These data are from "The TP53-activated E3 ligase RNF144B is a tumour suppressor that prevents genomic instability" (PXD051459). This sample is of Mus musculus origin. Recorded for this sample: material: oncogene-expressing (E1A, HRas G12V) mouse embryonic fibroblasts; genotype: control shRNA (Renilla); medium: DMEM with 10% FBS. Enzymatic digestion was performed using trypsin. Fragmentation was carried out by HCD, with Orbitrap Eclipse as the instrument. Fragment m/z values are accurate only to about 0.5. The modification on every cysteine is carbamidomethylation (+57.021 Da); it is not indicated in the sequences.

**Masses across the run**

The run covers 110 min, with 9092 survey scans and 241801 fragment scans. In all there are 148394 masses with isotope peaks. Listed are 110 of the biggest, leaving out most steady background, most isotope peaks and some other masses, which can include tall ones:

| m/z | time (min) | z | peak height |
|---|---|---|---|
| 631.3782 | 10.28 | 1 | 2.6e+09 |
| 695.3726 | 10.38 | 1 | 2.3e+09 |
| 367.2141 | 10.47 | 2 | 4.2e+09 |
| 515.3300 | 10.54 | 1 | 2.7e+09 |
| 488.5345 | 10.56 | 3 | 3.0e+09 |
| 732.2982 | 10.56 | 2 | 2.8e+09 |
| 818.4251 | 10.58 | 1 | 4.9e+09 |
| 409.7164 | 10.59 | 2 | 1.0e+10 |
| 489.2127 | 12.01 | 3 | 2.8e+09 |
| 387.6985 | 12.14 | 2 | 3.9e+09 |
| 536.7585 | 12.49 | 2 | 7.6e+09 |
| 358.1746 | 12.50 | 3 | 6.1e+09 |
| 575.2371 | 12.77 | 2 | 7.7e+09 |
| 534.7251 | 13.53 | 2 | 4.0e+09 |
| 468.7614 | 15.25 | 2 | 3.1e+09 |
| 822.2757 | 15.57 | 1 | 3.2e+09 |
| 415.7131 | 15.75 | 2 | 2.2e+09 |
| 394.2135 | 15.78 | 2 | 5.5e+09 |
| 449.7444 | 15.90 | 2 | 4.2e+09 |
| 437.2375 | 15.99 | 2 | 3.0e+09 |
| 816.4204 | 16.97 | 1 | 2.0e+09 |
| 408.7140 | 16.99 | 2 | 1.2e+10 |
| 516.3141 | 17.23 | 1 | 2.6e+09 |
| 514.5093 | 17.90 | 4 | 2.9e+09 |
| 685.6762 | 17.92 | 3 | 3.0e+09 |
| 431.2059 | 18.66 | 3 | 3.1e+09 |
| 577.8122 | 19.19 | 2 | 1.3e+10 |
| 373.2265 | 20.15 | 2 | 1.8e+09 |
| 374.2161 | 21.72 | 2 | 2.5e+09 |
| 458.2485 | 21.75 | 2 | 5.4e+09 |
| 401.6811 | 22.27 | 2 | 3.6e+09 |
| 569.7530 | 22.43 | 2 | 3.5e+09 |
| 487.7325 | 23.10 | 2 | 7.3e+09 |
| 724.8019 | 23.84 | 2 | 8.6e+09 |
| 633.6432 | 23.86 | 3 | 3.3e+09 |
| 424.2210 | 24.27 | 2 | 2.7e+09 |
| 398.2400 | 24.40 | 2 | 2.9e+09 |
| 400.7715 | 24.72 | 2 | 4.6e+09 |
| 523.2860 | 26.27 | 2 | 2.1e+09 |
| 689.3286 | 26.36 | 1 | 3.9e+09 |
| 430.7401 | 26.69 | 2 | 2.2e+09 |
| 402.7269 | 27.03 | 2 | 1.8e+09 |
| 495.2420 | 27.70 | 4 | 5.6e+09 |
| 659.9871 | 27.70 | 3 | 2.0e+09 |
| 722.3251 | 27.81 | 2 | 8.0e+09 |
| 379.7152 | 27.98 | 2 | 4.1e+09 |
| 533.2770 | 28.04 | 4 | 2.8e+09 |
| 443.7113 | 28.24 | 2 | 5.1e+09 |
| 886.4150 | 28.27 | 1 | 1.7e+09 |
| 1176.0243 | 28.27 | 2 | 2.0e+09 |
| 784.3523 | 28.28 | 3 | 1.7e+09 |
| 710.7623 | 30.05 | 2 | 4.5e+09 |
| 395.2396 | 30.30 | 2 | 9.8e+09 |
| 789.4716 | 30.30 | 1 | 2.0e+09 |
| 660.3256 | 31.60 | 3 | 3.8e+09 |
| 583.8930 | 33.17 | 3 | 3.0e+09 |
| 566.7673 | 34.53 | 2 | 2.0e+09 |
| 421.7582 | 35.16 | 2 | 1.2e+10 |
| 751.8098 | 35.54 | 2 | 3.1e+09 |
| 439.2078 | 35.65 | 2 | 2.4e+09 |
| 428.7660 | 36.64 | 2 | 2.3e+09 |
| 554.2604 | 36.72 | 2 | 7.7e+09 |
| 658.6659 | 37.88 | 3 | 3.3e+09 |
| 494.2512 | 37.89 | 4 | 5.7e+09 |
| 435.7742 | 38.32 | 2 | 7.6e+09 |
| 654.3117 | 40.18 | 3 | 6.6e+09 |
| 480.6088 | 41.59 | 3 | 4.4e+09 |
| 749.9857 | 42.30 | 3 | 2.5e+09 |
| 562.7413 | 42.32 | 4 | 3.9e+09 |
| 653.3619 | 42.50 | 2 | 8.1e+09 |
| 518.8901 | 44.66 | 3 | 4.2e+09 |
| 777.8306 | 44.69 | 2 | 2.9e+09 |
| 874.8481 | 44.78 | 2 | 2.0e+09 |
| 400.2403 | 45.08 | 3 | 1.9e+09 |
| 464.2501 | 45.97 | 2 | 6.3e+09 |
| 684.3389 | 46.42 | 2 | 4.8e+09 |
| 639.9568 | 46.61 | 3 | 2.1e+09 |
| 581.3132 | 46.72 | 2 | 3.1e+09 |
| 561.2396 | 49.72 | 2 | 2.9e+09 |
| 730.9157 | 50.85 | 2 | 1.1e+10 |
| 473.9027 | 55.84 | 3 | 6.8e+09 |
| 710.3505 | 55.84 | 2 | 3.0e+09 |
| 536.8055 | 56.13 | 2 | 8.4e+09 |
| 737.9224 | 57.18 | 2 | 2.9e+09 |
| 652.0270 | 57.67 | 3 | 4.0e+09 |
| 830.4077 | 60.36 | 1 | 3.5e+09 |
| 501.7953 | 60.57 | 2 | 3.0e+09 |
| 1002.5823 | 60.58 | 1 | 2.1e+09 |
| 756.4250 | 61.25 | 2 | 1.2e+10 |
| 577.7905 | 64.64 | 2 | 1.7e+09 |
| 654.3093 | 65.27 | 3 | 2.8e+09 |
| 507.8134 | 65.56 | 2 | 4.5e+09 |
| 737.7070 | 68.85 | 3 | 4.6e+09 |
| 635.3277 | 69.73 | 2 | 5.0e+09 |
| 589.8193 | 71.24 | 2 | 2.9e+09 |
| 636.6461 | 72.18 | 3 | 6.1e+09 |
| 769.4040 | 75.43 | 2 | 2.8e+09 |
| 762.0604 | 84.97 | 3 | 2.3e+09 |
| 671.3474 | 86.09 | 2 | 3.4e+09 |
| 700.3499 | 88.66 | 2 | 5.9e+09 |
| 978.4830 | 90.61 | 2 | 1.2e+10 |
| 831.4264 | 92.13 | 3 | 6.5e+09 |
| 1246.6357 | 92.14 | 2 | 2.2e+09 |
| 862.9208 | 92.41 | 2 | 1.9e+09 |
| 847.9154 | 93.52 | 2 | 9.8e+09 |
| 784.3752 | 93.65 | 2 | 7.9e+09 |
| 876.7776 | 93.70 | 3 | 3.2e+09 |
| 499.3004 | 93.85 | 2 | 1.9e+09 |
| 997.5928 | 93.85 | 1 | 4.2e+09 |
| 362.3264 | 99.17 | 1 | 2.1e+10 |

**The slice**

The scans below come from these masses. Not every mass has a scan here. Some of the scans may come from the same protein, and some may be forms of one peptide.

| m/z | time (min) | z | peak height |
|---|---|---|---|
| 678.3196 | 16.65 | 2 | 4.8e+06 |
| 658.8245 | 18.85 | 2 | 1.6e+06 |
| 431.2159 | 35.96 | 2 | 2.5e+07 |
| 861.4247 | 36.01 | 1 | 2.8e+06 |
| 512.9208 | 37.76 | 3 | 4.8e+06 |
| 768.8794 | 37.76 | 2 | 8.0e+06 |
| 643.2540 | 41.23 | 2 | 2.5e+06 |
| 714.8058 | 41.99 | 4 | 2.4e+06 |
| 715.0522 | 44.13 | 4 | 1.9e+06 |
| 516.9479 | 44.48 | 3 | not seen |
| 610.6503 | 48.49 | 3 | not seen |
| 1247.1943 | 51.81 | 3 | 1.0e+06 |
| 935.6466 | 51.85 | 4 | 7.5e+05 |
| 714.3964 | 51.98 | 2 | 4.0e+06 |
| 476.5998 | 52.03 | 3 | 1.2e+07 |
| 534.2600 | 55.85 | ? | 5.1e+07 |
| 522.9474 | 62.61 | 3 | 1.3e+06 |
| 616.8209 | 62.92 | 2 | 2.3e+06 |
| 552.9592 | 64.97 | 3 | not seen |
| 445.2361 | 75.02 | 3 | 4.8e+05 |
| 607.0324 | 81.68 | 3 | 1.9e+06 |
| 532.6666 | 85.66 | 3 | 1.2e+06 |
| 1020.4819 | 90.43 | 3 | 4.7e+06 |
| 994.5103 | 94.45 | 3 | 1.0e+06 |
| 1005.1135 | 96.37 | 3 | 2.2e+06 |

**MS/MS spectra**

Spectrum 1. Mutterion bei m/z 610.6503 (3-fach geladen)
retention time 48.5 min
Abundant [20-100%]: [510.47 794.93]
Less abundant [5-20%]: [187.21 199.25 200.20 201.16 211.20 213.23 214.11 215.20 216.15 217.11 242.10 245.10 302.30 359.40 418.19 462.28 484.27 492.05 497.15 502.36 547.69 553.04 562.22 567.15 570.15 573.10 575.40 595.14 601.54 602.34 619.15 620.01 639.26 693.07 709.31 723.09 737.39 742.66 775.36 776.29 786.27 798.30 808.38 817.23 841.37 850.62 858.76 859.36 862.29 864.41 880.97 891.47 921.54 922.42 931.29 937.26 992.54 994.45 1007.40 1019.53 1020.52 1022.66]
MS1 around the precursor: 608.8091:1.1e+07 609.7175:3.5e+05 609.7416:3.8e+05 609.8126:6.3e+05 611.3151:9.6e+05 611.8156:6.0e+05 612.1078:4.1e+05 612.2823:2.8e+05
Fragment matches: 214.11 a2, 242.10 b2, 562.22 y5, 709.31 y6, 737.39 y13++, 794.93 y14++, 808.38 y7, 921.54 y8, 1022.66 y9
Candidate: LQDEGHQTLVFSQSIK
P(correct): 0.99
Protein: DNA excision repair protein ERCC-6-like (Ercc6l, Q8BHK9)

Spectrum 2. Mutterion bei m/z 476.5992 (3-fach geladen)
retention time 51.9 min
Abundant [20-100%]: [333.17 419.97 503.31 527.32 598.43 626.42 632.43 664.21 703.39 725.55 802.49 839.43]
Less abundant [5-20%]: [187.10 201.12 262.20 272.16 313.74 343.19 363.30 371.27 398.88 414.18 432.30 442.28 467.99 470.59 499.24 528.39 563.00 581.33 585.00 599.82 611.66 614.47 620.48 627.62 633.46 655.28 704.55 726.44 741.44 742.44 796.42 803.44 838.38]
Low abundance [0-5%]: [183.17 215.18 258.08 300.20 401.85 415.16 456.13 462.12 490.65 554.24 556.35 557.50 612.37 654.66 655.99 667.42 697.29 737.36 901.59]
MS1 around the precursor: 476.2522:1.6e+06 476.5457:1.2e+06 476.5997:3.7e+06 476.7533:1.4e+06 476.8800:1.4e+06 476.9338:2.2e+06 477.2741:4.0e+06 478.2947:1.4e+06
Fragment matches: 262.20 y2, 272.16 b2, 313.74 b6++, 333.17 y3, 343.19 b3, 363.30 b7++, 398.88 b8++, 401.85 y8++, 414.18 b4, 415.16 b4 isotope, 432.30 y4, 503.31 y5, 527.32 b5, 528.39 b5 isotope, 598.43 a6, 626.42 b6, 627.62 b6 isotope, 632.43 y6, 633.46 y6 isotope, 703.39 y7, 704.55 y7 isotope, 725.55 b7, 726.44 b7 isotope, 796.42 b8, 802.49 y8, 803.44 y8 isotope, 901.59 y9
Candidate: RDAALVVAEAVADK
P(correct): 0.99
Protein: Ran GTPase-activating protein 1 (Rangap1, P46061)

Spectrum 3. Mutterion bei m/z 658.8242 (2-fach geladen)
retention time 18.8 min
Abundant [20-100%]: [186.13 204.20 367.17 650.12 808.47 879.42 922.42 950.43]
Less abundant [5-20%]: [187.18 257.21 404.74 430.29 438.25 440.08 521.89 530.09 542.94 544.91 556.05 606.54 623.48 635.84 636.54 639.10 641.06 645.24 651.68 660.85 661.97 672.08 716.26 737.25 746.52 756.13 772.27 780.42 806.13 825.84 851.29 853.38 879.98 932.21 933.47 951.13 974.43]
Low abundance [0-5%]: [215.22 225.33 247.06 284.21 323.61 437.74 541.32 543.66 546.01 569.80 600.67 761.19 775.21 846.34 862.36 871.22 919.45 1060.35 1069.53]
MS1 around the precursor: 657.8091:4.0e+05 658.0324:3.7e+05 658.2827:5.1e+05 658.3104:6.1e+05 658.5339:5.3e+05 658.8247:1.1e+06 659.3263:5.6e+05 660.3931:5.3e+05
Fragment matches: 186.13 y2-H2O, 204.20 y2, 367.17 y3, 404.74 b6++, 430.29 b3, 438.25 y4, 645.24 b5, 650.12 precursor-H2O++, 780.42 a6, 808.47 b6, 862.36 b7-NH3, 879.42 b7, 922.42 a8, 933.47 b8-NH3, 950.43 b8
Candidate: RICSQYAAYGK
P(correct): 0.99
Protein: Vitamin D-binding protein (GC, Q3MHN5, Bos taurus), a common contaminant

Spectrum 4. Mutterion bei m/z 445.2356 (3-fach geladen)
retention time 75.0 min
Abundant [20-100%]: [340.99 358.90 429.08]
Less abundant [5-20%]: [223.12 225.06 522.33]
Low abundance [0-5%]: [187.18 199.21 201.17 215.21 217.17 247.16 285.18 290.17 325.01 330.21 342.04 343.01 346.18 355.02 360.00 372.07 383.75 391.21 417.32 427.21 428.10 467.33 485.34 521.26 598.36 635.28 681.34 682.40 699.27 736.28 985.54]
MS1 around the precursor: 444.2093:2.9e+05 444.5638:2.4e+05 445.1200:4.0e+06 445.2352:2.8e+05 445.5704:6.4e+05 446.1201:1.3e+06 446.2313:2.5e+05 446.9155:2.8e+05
Fragment matches: 285.18 b2, 340.99 b6-H2O++, 391.21 y3, 485.34 b4, 522.33 y4, 598.36 b5, 635.28 y5, 681.34 b6-H2O, 682.40 b6-H2O isotope
Candidate: HFSLLTIMTN[+0.9840]R
P(correct): 0.98
Protein: Vitamin D-binding protein (GC, Q3MHN5, Bos taurus), a common contaminant

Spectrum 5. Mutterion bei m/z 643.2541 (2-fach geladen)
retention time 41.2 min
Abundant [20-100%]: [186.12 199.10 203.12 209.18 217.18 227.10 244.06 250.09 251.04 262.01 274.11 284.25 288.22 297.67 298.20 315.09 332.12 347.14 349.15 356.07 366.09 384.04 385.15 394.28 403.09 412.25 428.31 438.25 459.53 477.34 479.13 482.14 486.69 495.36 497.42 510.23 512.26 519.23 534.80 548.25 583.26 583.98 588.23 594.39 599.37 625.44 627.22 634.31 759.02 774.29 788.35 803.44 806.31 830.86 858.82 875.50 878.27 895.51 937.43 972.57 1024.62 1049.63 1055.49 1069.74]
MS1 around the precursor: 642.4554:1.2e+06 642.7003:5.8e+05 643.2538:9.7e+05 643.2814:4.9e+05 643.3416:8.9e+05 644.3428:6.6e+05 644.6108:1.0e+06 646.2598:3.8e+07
Fragment matches: 186.12 b2, 262.01 y2, 298.20 b3-NH3, 315.09 b3, 332.12 y3-NH3, 349.15 y3, 428.31 b4, 512.26 y4, 588.23 b5, 627.22 y5, 634.31 precursor-H2O++, 774.29 b7, 937.43 b8, 1024.62 b9
Candidate: GQELCADYSEN
P(correct): 0.99
Protein: Vitamin D-binding protein (GC, Q3MHN5, Bos taurus), a common contaminant

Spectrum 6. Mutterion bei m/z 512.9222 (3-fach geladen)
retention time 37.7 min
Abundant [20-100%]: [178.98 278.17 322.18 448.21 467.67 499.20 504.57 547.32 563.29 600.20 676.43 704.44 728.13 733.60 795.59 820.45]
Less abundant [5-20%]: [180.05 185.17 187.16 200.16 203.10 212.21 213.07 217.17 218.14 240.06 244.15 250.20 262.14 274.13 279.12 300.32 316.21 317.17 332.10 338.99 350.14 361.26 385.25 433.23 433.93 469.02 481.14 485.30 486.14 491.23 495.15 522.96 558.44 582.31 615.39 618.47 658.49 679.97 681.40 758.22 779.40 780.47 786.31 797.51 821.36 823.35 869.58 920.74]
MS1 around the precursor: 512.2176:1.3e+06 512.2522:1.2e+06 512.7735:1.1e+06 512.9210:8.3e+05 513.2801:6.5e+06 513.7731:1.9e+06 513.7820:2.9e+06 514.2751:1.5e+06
Fragment matches: 203.10 a2, 274.13 y2 or a3, 361.26 y3, 448.21 y4, 499.20 b5-H2O, 547.32 y5, 618.47 y12++, 676.43 y6, 704.44 y14++, 733.60 y7, 820.45 y8, 821.36 y8 isotope
Candidate: ETASQTVSGEVSSVR
P(correct): 0.99
Protein: Serine/threonine-protein phosphatase 4 regulatory subunit 2 (Ppp4r2, Q0VGB7)

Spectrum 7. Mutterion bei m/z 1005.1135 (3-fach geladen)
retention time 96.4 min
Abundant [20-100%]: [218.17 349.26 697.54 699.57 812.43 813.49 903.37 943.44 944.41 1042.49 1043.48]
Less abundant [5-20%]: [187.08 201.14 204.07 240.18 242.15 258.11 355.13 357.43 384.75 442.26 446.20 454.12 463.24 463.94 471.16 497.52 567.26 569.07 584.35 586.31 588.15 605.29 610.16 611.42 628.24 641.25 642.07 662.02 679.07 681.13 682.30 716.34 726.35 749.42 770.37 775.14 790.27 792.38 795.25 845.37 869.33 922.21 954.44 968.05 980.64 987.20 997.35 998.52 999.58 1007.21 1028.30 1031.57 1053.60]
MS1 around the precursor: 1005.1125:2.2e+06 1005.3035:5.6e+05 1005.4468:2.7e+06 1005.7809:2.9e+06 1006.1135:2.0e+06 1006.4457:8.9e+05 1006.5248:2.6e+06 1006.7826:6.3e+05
Fragment matches: 201.14 a2 or y2-NH3, 218.17 y2, 349.26 y3, 446.20 y4-NH3, 463.24 y4, 586.31 y10++, 628.24 b6, 682.30 b7-NH3, 697.54 y6, 792.38 b15-H2O++, 812.43 y7 or b8, 922.21 b17++, 943.44 y8, 944.41 y8 isotope, 998.52 b10, 1042.49 y9, 1043.48 y9 isotope
Candidate: LDLN[+0.9840]GNALGEEGCEQLQEVMDSFNMAK
P(correct): 0.80
Alternative assignments: LDLNGN[+0.9840]ALGEEGCEQLQEVMDSFNMAK (0.10)
Same sequence; the site is what is uncertain.
Protein: Ran GTPase-activating protein 1 (Rangap1, P46061)

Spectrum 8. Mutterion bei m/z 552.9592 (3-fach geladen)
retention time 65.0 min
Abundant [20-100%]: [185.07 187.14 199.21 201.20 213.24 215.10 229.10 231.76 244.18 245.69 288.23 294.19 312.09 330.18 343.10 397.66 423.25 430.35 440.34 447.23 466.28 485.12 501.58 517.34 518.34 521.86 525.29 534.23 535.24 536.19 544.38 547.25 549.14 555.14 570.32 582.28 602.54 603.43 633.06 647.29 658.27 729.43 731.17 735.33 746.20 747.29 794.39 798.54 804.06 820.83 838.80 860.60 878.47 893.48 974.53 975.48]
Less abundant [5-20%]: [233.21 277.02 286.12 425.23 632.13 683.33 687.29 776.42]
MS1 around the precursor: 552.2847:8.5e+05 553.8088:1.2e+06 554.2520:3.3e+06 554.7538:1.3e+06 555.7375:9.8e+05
Fragment matches: 213.24 b2, 244.18 y2, 430.35 y4 or y8++, 501.58 y5, 544.38 y10++, 547.25 precursor-H2O+++, 570.32 b6, 632.13 y6, 683.33 b7, 687.29 y13++, 729.43 y7-NH3, 746.20 y7, 747.29 y7 isotope, 798.54 b8, 974.53 y9, 975.48 y9 isotope
Candidate: VLAGQTLDINMAGEPK
P(correct): 0.99
Protein: RNA-binding protein Raly (Raly, Q64012)

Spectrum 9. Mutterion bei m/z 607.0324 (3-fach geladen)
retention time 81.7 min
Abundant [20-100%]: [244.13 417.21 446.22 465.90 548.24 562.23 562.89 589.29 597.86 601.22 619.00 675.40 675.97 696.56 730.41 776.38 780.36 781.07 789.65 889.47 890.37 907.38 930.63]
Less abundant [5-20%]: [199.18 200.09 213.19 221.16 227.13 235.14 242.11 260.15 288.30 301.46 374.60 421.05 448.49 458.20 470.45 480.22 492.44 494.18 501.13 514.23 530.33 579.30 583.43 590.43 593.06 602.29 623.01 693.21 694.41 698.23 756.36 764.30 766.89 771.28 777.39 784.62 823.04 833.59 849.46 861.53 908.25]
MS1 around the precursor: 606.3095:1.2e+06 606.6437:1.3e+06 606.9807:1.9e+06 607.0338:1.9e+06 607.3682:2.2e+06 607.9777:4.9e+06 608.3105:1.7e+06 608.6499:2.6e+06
Fragment matches: 235.14 a2, 260.15 y2, 417.21 y7++, 465.90 y8++, 470.45 y4, 562.23 b9++, 583.43 y5, 601.22 precursor-H2O+++, 619.00 b10++, 675.40 b11++, 696.56 y6, 776.38 b6, 777.39 b6 isotope, 780.36 b13++, 833.59 y7, 889.47 b7, 890.37 b7 isotope, 930.63 y8
Candidate: VYRDELLPHILPLLK
P(correct): 0.99
Protein: Transportin-1 (Tnpo1, Q8BFY9)

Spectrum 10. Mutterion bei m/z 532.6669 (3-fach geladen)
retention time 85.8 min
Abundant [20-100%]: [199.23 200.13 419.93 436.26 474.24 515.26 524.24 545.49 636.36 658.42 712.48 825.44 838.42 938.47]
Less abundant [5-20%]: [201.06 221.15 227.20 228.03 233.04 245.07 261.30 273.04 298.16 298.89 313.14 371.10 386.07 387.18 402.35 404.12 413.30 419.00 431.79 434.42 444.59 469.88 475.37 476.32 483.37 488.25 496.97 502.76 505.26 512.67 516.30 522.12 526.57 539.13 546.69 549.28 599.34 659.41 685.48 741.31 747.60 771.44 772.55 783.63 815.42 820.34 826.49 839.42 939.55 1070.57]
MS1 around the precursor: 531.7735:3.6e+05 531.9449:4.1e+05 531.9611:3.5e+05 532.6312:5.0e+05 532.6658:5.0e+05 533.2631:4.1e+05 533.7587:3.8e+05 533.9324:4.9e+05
Fragment matches: 413.30 b9++, 469.88 b10++, 474.24 y4, 524.24 b6-H2O, 526.57 b11++, 545.49 y5, 546.69 y5 isotope, 599.34 b7, 658.42 y6, 659.41 y6 isotope, 712.48 b8, 771.44 y7, 825.44 b9, 826.49 b9 isotope, 938.47 b10, 939.55 b10 isotope
Candidate: KAPSASGLLILASVIR
P(correct): 0.99
Protein: Dynein axonemal assembly factor 5 (Dnaaf5, B9EJR8)

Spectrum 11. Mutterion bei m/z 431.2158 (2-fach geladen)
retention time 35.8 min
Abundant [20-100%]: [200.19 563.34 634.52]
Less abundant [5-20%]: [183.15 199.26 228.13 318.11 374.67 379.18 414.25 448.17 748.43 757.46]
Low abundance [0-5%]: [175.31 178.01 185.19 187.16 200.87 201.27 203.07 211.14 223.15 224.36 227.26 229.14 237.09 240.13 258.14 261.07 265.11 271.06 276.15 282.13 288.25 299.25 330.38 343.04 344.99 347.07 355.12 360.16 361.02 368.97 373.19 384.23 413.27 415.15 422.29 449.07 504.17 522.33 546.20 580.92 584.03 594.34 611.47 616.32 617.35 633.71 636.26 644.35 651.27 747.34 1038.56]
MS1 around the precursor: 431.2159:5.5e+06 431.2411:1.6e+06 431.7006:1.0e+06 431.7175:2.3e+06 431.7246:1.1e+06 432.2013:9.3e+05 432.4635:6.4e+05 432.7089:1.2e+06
Fragment matches: 175.31 y1, 200.19 a2, 211.14 b2-NH3, 228.13 b2, 288.25 y2, 299.25 b3, 374.67 y6++, 414.25 b4, 415.15 b4 isotope, 448.17 y3, 449.07 y3 isotope, 563.34 y4, 617.35 y5-NH3, 634.52 y5, 747.34 y6
Candidate: NLADCLR
P(correct): 0.90
Protein: Proteasome subunit beta type-2 (Psmb2, Q9R1P3)

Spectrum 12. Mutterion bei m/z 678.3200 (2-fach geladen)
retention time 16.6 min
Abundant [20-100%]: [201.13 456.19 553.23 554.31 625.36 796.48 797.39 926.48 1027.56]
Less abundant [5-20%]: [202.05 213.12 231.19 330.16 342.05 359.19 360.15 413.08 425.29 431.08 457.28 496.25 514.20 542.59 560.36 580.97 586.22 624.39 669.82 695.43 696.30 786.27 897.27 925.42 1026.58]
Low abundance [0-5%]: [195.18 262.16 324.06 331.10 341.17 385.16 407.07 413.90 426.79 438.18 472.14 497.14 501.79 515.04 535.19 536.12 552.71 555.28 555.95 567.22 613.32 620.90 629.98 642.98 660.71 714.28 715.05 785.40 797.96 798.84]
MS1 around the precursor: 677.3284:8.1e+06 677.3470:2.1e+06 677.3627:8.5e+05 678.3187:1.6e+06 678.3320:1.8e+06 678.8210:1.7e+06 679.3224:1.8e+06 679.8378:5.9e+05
Fragment matches: 201.13 b2, 262.16 y2, 330.16 b3, 341.17 y3-H2O, 359.19 y3, 438.18 y4-H2O, 456.19 y4, 553.23 y5, 560.36 b5, 624.39 y6, 695.43 y7, 714.28 b7-H2O, 785.40 b8-H2O, 796.48 y8, 925.42 y9, 1026.58 y10
Candidate: AEETETAAPPPDK
P(correct): 0.99
Protein: Serine/threonine-protein phosphatase 4 regulatory subunit 2 (Ppp4r2, Q0VGB7)

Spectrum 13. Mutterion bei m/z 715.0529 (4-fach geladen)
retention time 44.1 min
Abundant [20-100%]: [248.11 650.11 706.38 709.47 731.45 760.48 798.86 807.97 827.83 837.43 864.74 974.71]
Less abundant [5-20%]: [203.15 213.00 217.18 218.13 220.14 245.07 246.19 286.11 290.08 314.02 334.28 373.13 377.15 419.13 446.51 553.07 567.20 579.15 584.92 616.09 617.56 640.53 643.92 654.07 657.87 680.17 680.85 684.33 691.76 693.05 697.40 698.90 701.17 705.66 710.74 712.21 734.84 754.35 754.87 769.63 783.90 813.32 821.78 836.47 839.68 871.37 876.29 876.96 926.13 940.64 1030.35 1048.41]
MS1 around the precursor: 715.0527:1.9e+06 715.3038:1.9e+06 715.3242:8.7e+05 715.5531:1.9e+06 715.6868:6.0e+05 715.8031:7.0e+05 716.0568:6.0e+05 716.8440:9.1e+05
Fragment matches: 220.14 a2, 248.11 b2, 377.15 b3, 579.15 b5, 584.92 y15+++, 650.11 y17+++, 710.74 precursor-H2O++++, 712.21 y6, 760.48 y20+++, 807.97 y14++, 813.32 y7, 827.83 y22+++, 876.29 y15++, 926.13 y16++, 974.71 y17++, 1048.41 y18++
Candidate: SCESN[+0.9840]SPFPVHPGTPECCTHEGLEK
P(correct): 0.85
Protein: Vitamin D-binding protein (GC, Q3MHN5, Bos taurus), a common contaminant

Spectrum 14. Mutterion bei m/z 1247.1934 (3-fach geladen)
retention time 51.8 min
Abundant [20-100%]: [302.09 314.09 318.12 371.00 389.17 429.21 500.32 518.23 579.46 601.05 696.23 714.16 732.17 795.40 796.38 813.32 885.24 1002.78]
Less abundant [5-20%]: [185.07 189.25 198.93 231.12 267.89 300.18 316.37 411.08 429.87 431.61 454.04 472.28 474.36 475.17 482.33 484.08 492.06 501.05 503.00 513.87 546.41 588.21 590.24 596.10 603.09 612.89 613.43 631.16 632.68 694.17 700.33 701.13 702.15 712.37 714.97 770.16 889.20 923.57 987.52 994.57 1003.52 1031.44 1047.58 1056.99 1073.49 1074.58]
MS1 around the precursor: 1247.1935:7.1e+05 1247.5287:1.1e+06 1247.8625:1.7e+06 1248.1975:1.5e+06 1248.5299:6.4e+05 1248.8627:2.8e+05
Fragment matches: 314.09 b3-H2O, 429.21 b4-H2O, 500.32 b5-H2O, 518.23 b5, 546.41 y10++, 579.46 y5, 631.16 b6, 694.17 y6, 732.17 b7, 795.40 y7, 796.38 y7 isotope, 923.57 y8, 994.57 y9, 1002.78 y19++, 1073.49 y10-H2O
Candidate: ESDDALTVNEETSEESHQMEGSGVSPAQTDSTSER
P(correct): 0.90
Protein: Serine/threonine-protein phosphatase 4 regulatory subunit 2 (Ppp4r2, Q0VGB7)

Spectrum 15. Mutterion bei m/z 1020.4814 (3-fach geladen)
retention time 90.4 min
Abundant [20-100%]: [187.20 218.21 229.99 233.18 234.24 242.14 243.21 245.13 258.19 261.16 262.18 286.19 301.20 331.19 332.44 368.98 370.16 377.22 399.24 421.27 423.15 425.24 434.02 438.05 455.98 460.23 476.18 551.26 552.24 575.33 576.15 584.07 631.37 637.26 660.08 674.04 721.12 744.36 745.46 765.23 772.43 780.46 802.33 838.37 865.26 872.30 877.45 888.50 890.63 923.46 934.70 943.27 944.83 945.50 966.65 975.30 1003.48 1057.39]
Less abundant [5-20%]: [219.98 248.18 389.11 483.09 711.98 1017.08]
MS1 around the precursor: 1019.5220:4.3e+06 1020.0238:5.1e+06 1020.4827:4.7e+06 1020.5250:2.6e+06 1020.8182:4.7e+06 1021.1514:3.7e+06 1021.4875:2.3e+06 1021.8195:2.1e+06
Fragment matches: 218.21 y2, 233.18 a2, 261.16 b2, 331.19 y3, 421.27 b3, 460.23 y4, 551.26 a5, 575.33 y5, 745.46 y7, 765.23 b7, 780.46 y14++, 944.83 y17++, 1003.48 y9
Candidate: LFCSADAVCFDVDSTVIREEGIDELAK
P(correct): 0.99
Protein: Phosphoserine phosphatase (Psph, Q99LS3)

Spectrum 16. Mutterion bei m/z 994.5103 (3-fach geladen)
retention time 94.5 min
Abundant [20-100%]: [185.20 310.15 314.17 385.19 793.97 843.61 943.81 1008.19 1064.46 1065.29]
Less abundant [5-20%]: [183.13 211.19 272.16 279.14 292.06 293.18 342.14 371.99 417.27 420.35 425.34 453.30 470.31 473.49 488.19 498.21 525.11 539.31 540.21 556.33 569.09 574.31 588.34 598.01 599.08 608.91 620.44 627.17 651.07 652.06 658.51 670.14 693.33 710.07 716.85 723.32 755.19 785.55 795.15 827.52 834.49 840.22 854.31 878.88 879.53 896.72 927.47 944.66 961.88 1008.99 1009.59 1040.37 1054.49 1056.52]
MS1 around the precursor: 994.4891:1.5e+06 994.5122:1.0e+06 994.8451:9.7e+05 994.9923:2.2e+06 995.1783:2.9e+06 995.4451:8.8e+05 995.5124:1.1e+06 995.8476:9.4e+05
Fragment matches: 185.20 b2, 314.17 b3, 385.19 b4, 470.31 a5, 498.21 b5, 627.17 b6, 755.19 b7, 793.97 y15++, 834.49 y16-H2O++, 843.61 y16++, 854.31 b8, 878.88 y17++, 943.81 y18++, 1008.19 y19++, 1064.46 y20++
Candidate: ALEALEQVLEEAVRPGADSAAFQGPWAR
P(correct): 0.90
Protein: Dynein axonemal assembly factor 5 (Dnaaf5, B9EJR8)

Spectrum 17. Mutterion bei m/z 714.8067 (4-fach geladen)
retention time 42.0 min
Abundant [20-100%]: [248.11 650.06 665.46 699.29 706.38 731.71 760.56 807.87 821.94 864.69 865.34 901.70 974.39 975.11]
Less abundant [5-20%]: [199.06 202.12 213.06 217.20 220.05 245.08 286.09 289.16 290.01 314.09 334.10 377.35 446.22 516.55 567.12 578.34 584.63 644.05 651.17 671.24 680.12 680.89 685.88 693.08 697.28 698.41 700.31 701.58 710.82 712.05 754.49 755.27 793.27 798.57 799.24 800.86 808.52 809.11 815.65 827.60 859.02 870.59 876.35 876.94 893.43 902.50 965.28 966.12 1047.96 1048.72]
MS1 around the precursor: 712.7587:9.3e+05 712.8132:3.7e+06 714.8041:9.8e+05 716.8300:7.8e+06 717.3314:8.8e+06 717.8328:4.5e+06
Relative to scan 13, the neutral mass is about 0.98 Da lighter. Shared peaks include scan 13's b2, b3, y14++, y15++, y17++, y17+++, y18++ and y20+++.
Fragment matches: 248.11 b2, 377.35 b3, 446.22 y4 or b4-H2O, 578.34 b5, 650.06 y17+++, 665.46 b6, 699.29 b13++ or y18+++, 760.56 y20+++, 807.87 y14++, 876.35 y15++, 974.39 y17++, 1047.96 y18++
Candidate: SCESNSPFPVHPGTPECCTHEGLEK
P(correct): 0.99
Protein: Vitamin D-binding protein (GC, Q3MHN5, Bos taurus), a common contaminant

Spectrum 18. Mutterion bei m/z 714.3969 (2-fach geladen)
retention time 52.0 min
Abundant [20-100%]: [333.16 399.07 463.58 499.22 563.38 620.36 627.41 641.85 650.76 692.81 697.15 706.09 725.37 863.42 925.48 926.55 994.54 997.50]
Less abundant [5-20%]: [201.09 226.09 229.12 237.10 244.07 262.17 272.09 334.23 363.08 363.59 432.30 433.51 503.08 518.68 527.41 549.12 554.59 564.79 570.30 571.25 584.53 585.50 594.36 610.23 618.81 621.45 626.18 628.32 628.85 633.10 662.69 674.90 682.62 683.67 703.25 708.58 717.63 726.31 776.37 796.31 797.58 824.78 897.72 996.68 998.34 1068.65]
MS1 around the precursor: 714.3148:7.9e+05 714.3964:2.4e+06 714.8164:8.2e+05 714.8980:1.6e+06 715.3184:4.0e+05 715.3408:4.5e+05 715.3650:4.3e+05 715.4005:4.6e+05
The same neutral mass as scan 2, at another charge and at about the same time. Recurring here: that scan's b2, b6, b7, b8, y2, y3, y4 and y7.
Fragment matches: 262.17 y2, 272.09 b2, 333.16 y3, 432.30 y4, 499.22 a5 or b10++, 626.18 b6, 703.25 y7, 725.37 b7, 796.31 b8, 925.48 b9, 997.50 y10-NH3, 998.34 y10-NH3 isotope
Candidate: RDAALVVAEAVADK
P(correct): 0.99
Protein: Ran GTPase-activating protein 1 (Rangap1, P46061)

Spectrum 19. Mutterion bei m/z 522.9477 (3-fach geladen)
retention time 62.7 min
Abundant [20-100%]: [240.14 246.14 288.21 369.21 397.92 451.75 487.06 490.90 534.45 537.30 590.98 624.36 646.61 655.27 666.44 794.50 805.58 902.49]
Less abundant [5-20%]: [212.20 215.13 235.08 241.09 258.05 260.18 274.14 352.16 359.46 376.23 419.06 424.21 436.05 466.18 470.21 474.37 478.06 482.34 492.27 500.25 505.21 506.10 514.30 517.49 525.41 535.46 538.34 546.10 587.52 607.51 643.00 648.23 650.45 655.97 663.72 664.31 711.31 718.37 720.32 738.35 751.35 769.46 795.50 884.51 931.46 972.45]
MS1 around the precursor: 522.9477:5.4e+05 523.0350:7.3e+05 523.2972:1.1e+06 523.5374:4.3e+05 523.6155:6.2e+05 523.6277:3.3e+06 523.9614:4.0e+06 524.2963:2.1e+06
Fragment matches: 235.08 y4-H2O++, 240.14 b2-H2O, 246.14 y2, 258.05 b2, 369.21 y6++, 397.92 y7++, 490.90 y8++, 500.25 b4, 534.45 y9++, 590.98 y10++, 624.36 y5, 655.27 y11++, 794.50 y7, 795.50 y7 isotope
Candidate: EQELSWGLHQIVK
P(correct): 0.99
Protein: N-terminal kinase-like protein (Scyl1, Q9EQC5)

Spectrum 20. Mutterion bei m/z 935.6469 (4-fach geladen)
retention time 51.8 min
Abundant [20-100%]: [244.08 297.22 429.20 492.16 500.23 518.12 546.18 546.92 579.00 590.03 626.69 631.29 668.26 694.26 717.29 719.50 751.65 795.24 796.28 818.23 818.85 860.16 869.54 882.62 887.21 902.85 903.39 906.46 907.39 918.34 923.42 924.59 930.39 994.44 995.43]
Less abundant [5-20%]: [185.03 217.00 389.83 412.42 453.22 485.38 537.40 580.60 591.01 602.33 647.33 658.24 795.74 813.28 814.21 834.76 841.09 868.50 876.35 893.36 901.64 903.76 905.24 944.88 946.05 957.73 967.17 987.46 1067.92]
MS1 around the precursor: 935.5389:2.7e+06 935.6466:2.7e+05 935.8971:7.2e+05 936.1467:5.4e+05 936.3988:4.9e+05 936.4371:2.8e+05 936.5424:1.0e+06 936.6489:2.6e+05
Same neutral mass as scan 14, in a different charge state and at about the same time. Recurring here: scan 14's b5, b6, y6, y7, y8, y9 and y10++.
Fragment matches: 217.00 b2, 492.16 y4, 518.12 b5, 546.18 y10++, 631.29 b6, 694.26 y6, 795.24 y7, 813.28 b8-H2O, 923.42 y8, 924.59 y8 isotope, 994.44 y9
Candidate: ESDDALTVNEETSEESHQMEGSGVSPAQTDSTSER
P(correct): 0.90
Protein: Serine/threonine-protein phosphatase 4 regulatory subunit 2 (Ppp4r2, Q0VGB7)

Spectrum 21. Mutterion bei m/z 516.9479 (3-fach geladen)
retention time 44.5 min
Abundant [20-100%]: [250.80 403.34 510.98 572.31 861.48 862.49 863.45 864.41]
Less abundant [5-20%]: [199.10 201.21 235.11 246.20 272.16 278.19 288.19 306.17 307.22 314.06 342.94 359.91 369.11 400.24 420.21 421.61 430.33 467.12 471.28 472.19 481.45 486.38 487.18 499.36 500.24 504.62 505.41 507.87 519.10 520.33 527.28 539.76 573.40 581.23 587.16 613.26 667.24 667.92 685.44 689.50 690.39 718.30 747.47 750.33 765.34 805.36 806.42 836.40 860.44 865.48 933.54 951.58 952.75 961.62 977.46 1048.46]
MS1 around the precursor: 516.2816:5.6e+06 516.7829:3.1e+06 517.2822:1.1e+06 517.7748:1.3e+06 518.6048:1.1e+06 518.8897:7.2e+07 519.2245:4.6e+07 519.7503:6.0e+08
Fragment matches: 235.11 b2, 246.20 y2, 250.80 b5++, 278.19 a3, 288.19 b3-H2O, 306.17 b3, 342.94 b7++, 403.34 b4, 481.45 b9++, 500.24 b5, 510.98 precursor-H2O+++, 750.33 y6, 864.41 y7, 865.48 y7 isotope, 951.58 y8, 961.62 b9
Candidate: HPAPPPSNYDILVK picked at isotope +1
P(correct): 0.99
Protein: Exosome complex exonuclease RRP44 (Dis3, Q9CSH3)

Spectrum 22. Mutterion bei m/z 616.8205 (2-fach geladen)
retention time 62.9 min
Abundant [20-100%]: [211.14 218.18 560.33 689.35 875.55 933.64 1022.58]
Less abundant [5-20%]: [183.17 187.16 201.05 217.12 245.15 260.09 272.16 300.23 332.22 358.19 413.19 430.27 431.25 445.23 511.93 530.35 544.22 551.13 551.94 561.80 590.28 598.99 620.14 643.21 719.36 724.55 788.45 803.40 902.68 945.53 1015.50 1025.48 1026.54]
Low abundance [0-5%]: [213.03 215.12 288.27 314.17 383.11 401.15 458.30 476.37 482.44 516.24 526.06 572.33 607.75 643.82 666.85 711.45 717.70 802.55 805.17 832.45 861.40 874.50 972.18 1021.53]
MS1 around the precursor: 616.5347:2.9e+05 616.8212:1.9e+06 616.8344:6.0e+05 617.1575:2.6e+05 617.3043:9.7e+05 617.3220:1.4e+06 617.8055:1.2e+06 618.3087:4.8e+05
Fragment matches: 183.17 a2, 201.05 y2-NH3, 211.14 b2, 218.18 y2, 358.19 b3, 413.19 y4-NH3, 430.27 y4, 431.25 y4 isotope, 445.23 b4, 511.93 y9++, 544.22 b5, 560.33 y10++, 572.33 y5-H2O, 590.28 y5, 689.35 y6, 788.45 y7, 803.40 b7, 875.55 y8, 1015.50 b9, 1022.58 y9
Candidate: LPFSVVCPDAK
P(correct): 0.99
Protein: Progranulin (Grn, P28798)

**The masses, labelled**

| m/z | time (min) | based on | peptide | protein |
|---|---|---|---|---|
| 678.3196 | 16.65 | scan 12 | AEETETAAPPPDK | Ppp4r2 |
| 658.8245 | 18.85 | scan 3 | RICSQYAAYGK | GC of Bos taurus, a contaminant |
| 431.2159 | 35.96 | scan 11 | NLADCLR | Psmb2 |
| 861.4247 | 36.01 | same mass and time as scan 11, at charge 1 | NLADCLR | Psmb2 |
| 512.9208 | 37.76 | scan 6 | ETASQTVSGEVSSVR | Ppp4r2 |
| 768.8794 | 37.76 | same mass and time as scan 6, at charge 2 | ETASQTVSGEVSSVR | Ppp4r2 |
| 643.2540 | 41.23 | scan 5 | GQELCADYSEN | GC of Bos taurus, a contaminant |
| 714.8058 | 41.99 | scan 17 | SCESNSPFPVHPGTPECCTHEGLEK | GC of Bos taurus, a contaminant |
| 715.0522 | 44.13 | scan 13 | SCESN[+0.9840]SPFPVHPGTPECCTHEGLEK | GC of Bos taurus, a contaminant |
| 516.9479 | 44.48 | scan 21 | HPAPPPSNYDILVK picked at isotope +1 | Dis3 |
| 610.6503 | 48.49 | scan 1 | LQDEGHQTLVFSQSIK | Ercc6l |
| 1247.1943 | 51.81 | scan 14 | ESDDALTVNEETSEESHQMEGSGVSPAQTDSTSER | Ppp4r2 |
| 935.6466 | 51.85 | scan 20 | ESDDALTVNEETSEESHQMEGSGVSPAQTDSTSER | Ppp4r2 |
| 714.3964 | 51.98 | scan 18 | RDAALVVAEAVADK | Rangap1 |
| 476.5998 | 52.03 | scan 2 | RDAALVVAEAVADK | Rangap1 |
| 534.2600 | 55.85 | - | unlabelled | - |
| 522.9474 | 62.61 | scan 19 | EQELSWGLHQIVK | Scyl1 |
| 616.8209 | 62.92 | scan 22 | LPFSVVCPDAK | Grn |
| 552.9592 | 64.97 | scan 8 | VLAGQTLDINMAGEPK | Raly |
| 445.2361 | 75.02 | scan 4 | HFSLLTIMTN[+0.9840]R | GC of Bos taurus, a contaminant |
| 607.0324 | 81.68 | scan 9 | VYRDELLPHILPLLK | Tnpo1 |
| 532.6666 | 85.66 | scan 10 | KAPSASGLLILASVIR | Dnaaf5 |
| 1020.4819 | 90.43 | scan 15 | LFCSADAVCFDVDSTVIREEGIDELAK | Psph |
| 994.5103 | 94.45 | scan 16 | ALEALEQVLEEAVRPGADSAAFQGPWAR | Dnaaf5 |
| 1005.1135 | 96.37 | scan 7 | LDLN[+0.9840]GNALGEEGCEQLQEVMDSFNMAK (site uncertain) | Rangap1 |

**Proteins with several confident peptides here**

- Scans 2, 7 and 18: 2 peptides of Ran GTPase-activating protein 1 (Rangap1, P46061). These scans cover residues 307-320 and 326-352 of its 589 residues.
- Scans 3, 4, 5, 13 and 17: 4 peptides of Vitamin D-binding protein (GC, Q3MHN5, Bos taurus), a common contaminant. These scans cover residues 95-119, 208-228 and 402-412 of its 474 residues.
- Scans 6, 12, 14 and 20: 3 peptides of Serine/threonine-protein phosphatase 4 regulatory subunit 2 (Ppp4r2, Q0VGB7). These scans cover residues 258-285 and 330-364 of its 417 residues.
- Scans 10 and 16: 2 peptides of Dynein axonemal assembly factor 5 (Dnaaf5, B9EJR8). These scans cover residues 46-73 and 444-459 of its 853 residues.